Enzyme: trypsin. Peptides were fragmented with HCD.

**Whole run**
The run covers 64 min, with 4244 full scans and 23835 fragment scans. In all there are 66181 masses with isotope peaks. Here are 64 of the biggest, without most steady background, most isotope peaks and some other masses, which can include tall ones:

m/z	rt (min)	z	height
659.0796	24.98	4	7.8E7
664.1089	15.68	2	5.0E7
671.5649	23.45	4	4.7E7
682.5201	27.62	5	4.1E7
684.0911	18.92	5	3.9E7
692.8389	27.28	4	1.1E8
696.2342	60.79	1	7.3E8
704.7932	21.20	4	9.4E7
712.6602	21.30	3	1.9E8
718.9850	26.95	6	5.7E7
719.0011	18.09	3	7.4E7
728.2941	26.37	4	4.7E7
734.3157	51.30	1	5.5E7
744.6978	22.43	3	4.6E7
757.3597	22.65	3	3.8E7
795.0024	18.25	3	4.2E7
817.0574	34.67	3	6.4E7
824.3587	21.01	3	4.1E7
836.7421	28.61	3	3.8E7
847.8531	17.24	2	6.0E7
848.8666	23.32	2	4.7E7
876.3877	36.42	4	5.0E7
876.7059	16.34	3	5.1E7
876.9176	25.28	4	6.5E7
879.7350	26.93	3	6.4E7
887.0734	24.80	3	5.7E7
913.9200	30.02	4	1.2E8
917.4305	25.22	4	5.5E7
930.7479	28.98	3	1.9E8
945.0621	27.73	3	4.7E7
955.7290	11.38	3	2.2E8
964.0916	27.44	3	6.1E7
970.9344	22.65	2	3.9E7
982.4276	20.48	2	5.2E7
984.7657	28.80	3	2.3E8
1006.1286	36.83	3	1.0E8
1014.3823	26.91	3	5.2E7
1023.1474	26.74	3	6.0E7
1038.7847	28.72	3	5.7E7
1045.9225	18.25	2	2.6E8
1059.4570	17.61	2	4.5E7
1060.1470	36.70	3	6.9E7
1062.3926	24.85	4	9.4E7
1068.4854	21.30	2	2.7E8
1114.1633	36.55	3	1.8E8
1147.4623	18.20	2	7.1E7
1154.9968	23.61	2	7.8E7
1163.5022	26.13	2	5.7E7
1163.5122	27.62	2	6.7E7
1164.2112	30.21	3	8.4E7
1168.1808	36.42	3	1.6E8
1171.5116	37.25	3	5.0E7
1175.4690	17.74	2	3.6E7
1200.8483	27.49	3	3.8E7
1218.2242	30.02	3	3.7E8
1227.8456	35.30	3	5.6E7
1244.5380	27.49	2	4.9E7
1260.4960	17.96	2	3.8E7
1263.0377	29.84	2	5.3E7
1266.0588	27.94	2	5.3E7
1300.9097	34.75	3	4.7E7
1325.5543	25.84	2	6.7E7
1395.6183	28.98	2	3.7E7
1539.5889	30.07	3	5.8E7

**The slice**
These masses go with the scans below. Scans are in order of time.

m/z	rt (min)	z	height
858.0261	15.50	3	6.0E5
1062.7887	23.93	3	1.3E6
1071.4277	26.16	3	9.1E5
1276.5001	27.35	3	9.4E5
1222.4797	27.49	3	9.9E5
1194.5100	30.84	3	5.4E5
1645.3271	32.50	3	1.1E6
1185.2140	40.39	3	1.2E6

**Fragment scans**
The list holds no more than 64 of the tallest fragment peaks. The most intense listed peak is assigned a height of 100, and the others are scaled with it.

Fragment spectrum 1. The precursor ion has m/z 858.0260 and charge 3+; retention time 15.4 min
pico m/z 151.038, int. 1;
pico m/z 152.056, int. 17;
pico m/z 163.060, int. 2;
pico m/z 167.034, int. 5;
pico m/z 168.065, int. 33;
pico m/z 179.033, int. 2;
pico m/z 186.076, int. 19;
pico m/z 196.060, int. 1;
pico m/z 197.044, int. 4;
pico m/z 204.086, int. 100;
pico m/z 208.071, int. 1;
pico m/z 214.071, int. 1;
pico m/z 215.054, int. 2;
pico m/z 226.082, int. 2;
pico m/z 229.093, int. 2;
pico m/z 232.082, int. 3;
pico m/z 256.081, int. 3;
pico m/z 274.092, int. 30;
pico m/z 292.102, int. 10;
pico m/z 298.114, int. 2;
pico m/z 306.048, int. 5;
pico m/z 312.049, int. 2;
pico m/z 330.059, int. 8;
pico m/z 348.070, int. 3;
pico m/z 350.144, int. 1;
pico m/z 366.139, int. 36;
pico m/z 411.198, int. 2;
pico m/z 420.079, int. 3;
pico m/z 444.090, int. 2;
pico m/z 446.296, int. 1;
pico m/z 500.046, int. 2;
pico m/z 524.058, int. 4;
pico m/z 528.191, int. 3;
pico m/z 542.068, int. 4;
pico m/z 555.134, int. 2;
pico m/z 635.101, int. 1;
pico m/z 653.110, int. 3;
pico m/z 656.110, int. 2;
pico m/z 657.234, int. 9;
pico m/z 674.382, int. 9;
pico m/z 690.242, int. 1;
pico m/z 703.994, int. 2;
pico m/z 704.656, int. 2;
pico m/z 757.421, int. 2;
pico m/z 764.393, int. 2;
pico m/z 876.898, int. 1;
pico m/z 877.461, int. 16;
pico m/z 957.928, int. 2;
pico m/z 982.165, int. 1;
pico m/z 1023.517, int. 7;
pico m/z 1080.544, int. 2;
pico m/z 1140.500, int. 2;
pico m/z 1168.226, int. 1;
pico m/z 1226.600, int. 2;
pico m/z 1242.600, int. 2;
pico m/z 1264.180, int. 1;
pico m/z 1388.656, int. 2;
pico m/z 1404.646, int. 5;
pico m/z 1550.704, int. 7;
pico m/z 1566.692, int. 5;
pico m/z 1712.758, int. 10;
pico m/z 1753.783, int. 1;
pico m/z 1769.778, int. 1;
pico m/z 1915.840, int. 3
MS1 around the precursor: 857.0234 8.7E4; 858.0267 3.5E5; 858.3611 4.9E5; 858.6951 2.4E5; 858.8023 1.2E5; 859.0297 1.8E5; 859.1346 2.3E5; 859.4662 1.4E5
Top hit: none found

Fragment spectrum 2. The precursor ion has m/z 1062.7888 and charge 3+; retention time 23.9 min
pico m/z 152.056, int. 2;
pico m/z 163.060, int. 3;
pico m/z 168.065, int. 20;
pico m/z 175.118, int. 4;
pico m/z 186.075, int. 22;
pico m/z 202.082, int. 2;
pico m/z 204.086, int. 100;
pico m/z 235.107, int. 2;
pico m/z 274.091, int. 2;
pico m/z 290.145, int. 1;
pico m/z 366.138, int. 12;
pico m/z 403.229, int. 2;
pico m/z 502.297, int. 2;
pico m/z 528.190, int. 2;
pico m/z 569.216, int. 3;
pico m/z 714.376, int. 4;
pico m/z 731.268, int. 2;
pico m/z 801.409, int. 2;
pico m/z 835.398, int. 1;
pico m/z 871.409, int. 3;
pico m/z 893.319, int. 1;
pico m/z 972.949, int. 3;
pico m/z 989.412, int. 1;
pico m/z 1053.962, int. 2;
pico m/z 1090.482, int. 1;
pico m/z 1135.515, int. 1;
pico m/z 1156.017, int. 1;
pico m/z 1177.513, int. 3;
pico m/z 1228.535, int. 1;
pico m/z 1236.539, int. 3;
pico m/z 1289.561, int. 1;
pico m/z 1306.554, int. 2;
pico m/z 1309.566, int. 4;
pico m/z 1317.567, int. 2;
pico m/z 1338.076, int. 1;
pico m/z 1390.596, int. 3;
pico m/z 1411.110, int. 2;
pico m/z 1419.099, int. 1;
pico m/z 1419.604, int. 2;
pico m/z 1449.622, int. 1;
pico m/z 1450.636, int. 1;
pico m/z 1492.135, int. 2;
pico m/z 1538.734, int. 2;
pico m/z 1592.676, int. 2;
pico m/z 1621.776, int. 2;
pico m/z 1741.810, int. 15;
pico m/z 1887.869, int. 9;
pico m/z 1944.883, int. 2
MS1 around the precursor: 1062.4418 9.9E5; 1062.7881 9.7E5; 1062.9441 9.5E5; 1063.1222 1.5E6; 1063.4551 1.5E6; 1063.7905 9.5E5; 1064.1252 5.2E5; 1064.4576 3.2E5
Top hit: no confident match

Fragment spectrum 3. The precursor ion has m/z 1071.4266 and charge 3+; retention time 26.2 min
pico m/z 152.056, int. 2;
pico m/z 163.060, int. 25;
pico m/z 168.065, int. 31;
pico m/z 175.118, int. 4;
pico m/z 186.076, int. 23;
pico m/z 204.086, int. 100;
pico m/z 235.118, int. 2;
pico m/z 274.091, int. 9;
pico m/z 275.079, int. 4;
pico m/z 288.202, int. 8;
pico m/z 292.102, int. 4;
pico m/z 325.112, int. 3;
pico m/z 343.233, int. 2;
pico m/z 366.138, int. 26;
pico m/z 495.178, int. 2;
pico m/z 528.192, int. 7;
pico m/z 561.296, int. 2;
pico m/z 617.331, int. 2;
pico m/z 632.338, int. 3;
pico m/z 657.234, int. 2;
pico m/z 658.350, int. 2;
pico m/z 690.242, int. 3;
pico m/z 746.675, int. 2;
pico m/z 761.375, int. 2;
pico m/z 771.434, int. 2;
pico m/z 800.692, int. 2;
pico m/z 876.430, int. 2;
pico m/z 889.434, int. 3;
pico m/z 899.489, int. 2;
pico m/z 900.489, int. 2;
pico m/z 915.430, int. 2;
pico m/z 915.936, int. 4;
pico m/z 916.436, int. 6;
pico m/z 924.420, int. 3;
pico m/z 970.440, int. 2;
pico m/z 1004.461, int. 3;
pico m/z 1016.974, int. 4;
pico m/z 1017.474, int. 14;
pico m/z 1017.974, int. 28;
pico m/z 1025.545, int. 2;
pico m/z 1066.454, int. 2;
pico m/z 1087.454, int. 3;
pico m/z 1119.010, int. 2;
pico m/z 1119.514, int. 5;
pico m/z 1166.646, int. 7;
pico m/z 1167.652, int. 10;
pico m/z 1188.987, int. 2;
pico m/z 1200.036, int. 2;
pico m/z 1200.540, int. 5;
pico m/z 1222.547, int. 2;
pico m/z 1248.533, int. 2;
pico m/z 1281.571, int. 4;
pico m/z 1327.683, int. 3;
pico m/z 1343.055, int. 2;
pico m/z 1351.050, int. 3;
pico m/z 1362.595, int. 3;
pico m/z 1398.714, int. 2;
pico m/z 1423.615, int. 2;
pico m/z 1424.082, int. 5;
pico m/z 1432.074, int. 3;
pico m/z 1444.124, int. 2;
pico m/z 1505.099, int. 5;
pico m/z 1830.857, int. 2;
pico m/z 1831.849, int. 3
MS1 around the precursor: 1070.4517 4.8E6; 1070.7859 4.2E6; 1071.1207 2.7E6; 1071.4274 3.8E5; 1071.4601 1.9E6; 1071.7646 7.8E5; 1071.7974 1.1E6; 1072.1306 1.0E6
Top hit: QC(cam)NGTATC(cam)WC(cam)VNTAGVR plus an N-glycan near 1257 Da; its composition is open
Reliability: 90%
Peak labels:
ion	m/z
oxonium HexNAc-2H2O	168.07
y1	175.12
oxonium HexNAc-H2O	186.08
oxonium HexNAc	204.09
int(C(cam)N)	275.08
oxonium HexHexNAc	366.14
oxonium Hex2HexNAc	528.19
y6	617.33
y8	876.43
y10	1222.55
Y4^2+	1343.06
Y5^2+	1424.08

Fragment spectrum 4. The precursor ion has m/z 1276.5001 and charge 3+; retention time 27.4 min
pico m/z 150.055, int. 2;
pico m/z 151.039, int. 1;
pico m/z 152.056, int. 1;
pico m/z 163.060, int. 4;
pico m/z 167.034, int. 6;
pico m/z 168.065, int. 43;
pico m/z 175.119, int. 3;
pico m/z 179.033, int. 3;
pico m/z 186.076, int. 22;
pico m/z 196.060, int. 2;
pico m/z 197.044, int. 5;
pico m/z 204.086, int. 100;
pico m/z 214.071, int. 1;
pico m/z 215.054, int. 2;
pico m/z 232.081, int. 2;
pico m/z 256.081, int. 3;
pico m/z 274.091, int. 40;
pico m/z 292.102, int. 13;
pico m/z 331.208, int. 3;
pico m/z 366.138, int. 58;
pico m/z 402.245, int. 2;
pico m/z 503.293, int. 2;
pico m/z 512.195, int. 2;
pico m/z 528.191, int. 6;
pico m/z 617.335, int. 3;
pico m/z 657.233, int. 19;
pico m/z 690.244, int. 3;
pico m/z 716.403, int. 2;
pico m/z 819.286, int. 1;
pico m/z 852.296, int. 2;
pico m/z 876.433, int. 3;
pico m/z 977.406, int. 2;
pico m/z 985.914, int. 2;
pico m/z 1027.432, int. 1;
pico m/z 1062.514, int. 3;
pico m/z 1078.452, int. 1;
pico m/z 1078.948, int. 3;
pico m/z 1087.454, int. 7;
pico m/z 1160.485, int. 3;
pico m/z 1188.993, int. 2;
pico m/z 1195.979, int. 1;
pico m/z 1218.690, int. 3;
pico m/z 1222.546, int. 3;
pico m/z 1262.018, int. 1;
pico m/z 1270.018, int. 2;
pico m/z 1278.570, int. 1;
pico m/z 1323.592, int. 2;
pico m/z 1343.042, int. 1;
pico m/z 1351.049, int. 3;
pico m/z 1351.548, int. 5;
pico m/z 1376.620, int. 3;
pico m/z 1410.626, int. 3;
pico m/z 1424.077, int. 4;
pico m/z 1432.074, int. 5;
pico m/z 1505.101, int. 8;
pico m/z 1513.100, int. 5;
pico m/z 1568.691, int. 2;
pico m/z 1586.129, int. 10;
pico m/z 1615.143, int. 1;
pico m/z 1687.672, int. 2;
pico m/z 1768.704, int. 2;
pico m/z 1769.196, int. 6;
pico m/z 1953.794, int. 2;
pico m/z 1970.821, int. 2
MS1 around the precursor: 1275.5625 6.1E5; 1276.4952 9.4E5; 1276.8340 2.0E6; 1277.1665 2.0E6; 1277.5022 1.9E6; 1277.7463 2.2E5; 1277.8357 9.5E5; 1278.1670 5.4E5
Top hit: QC(cam)NGTATC(cam)WC(cam)VNTAGVR plus an N-glycan near 1873 Da; its composition is open
Reliability: 90%
Peak labels:
ion	m/z
oxonium HexNAc-2H2O	168.07
y1	175.12
oxonium HexNAc-H2O	186.08
oxonium HexNAc	204.09
oxonium NeuAc-H2O	274.09
oxonium NeuAc	292.10
y3	331.21
oxonium HexHexNAc	366.14
y4	402.25
y5	503.29
oxonium Hex2HexNAc	528.19
y6	617.34
oxonium HexHexNAcNeuAc	657.23
y7	716.40
y8	876.43
y9	1062.51
y10	1222.55
Y3^2+	1262.02
y11	1323.59
Y4^2+	1343.04
y12-18	1376.62
Y5^2+	1424.08

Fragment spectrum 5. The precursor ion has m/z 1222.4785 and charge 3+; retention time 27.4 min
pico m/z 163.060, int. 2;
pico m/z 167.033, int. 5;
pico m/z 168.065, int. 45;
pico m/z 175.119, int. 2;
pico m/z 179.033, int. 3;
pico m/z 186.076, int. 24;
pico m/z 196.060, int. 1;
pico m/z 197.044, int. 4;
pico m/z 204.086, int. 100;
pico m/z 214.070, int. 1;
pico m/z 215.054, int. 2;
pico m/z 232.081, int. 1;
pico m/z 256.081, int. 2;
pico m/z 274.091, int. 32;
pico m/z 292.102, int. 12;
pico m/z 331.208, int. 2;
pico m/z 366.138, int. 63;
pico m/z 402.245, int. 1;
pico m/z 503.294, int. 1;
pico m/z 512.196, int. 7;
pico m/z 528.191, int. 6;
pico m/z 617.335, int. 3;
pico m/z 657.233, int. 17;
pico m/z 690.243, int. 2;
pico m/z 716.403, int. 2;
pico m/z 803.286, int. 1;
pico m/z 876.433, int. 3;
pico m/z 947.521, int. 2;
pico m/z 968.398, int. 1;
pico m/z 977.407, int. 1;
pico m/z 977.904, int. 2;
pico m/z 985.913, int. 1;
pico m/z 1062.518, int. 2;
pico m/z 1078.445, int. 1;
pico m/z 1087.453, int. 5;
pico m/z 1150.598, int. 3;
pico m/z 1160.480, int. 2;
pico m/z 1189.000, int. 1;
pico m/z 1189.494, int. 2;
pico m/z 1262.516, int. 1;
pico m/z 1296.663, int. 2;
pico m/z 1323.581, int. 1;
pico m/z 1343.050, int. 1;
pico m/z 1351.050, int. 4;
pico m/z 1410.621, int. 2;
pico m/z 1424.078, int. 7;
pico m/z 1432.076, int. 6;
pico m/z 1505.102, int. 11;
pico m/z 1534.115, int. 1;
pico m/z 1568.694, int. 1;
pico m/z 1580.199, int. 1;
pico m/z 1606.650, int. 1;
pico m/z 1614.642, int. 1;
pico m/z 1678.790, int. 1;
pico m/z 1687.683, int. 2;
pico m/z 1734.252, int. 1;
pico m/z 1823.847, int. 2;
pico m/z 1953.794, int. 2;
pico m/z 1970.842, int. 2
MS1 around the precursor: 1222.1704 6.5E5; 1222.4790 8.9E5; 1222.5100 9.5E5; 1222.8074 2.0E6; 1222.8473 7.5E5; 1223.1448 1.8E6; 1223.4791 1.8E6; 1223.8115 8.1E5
Top hit: QC(cam)NGTATC(cam)WC(cam)VNTAGVR with an N-glycan of about 1711 Da, composition not settled
Reliability: 90%
Peak labels:
ion	m/z
oxonium HexNAc-2H2O	168.07
y1	175.12
oxonium HexNAc-H2O	186.08
oxonium HexNAc	204.09
oxonium NeuAc-H2O	274.09
oxonium NeuAc	292.10
y3	331.21
oxonium HexHexNAc	366.14
y4	402.25
y5	503.29
oxonium Hex2HexNAc	528.19
y6	617.34
oxonium HexHexNAcNeuAc	657.23
y7	716.40
y8	876.43
y9	1062.52
y11	1323.58
Y4^2+	1343.05
Y5^2+	1424.08

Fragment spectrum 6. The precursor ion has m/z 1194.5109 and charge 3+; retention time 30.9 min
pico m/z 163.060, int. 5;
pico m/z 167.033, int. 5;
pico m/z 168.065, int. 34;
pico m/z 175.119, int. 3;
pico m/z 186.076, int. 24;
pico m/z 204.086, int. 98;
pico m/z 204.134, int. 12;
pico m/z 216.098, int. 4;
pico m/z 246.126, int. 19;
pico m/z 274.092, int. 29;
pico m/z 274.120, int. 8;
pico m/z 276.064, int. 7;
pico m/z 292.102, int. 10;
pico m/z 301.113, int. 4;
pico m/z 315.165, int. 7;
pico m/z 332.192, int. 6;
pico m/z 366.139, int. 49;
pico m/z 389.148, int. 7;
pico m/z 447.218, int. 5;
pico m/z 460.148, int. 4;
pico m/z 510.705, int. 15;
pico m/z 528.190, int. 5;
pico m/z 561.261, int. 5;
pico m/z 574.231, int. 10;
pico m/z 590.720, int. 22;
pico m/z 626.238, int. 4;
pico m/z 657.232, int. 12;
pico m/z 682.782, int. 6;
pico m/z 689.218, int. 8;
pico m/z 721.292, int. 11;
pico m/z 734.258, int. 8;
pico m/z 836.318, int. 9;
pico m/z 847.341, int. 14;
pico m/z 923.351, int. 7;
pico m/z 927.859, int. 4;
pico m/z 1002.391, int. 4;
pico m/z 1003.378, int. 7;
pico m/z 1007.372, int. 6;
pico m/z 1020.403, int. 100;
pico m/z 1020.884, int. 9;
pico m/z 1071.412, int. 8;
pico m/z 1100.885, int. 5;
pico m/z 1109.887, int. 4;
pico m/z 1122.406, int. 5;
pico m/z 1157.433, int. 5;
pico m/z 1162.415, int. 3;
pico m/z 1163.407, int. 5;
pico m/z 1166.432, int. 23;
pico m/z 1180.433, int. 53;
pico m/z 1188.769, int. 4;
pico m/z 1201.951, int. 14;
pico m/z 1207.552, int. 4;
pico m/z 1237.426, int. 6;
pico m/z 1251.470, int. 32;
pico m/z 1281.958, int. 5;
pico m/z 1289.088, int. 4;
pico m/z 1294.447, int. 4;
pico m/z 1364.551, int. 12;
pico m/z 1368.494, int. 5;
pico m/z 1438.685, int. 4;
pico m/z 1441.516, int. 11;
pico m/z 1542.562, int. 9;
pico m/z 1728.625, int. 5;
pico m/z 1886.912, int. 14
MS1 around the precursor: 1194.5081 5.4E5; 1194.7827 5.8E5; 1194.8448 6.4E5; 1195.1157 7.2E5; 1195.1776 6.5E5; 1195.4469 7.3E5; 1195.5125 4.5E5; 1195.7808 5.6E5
Top hit: no confident match

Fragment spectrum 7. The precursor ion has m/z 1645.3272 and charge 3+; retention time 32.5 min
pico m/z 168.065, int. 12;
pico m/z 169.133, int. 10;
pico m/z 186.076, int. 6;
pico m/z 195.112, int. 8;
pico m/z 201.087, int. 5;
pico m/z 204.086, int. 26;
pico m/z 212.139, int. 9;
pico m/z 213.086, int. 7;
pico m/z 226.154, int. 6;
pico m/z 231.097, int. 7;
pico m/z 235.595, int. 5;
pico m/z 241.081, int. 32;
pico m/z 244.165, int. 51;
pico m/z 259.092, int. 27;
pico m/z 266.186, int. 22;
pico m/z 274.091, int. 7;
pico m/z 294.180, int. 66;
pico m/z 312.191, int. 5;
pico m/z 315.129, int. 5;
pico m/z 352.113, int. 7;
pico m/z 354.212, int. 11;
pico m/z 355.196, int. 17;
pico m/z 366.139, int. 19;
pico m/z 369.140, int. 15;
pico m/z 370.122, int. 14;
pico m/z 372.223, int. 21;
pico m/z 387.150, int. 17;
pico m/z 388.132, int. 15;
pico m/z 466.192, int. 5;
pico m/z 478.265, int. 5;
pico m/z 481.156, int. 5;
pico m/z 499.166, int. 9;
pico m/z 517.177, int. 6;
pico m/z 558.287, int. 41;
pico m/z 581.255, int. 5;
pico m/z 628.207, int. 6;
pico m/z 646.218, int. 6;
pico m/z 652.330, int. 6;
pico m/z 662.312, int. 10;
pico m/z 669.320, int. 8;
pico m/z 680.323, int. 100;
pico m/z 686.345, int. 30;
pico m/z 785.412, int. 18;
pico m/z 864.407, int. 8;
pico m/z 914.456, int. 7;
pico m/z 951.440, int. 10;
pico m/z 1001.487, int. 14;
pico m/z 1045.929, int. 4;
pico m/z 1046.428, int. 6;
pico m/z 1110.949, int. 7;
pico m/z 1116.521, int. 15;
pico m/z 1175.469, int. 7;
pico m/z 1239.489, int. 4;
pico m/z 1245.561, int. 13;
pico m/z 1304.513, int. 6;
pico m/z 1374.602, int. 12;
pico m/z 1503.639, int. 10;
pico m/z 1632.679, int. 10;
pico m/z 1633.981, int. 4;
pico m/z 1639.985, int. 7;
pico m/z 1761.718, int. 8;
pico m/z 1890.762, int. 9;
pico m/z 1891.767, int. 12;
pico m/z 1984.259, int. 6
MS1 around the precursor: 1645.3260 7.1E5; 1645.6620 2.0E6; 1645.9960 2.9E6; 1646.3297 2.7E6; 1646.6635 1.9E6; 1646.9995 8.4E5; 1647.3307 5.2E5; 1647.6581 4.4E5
Top hit: no peptide assigned

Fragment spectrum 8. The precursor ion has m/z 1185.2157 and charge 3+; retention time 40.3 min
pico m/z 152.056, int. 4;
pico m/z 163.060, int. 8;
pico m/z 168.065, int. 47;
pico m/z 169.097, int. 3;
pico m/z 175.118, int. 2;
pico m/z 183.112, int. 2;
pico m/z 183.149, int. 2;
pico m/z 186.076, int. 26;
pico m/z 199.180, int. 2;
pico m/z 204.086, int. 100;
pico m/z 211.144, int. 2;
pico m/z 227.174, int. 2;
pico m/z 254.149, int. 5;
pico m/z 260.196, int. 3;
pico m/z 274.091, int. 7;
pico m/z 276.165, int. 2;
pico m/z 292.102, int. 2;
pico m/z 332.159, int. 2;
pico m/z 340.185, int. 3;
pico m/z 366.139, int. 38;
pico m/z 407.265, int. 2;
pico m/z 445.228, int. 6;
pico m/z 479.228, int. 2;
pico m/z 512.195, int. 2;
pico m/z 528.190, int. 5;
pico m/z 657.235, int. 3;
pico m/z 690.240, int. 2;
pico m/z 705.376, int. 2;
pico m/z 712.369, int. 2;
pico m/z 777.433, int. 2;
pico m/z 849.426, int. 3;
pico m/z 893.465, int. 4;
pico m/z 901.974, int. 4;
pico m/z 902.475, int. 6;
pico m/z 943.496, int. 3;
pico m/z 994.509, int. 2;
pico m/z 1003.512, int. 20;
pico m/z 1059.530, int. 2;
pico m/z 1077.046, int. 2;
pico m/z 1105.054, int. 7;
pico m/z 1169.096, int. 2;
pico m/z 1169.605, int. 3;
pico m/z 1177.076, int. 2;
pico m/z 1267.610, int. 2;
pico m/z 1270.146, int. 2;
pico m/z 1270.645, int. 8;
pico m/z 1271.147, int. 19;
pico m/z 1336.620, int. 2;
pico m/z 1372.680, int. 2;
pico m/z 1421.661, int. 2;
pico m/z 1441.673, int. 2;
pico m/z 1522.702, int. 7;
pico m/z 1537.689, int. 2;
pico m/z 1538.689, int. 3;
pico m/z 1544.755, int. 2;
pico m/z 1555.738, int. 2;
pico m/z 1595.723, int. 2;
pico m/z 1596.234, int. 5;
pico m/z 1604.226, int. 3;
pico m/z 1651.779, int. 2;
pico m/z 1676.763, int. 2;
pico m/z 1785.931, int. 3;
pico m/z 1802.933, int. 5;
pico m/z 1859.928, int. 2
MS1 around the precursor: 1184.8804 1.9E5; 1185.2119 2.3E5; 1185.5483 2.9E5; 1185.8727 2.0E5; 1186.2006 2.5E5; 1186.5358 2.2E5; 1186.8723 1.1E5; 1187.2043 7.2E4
Top hit: unknown

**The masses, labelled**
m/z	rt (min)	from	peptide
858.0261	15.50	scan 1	unknown
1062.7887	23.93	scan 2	unknown
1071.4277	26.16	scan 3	QC(cam)NGTATC(cam)WC(cam)VNTAGVR with an N-glycan of about 1257 Da, composition not settled
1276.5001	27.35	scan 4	QC(cam)NGTATC(cam)WC(cam)VNTAGVR, glycosylated (about 1873 Da of glycan, composition uncertain)
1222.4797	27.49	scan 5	QC(cam)NGTATC(cam)WC(cam)VNTAGVR, glycosylated (about 1711 Da of glycan, composition uncertain)
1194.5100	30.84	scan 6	unknown
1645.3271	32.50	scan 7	unknown
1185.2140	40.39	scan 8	unknown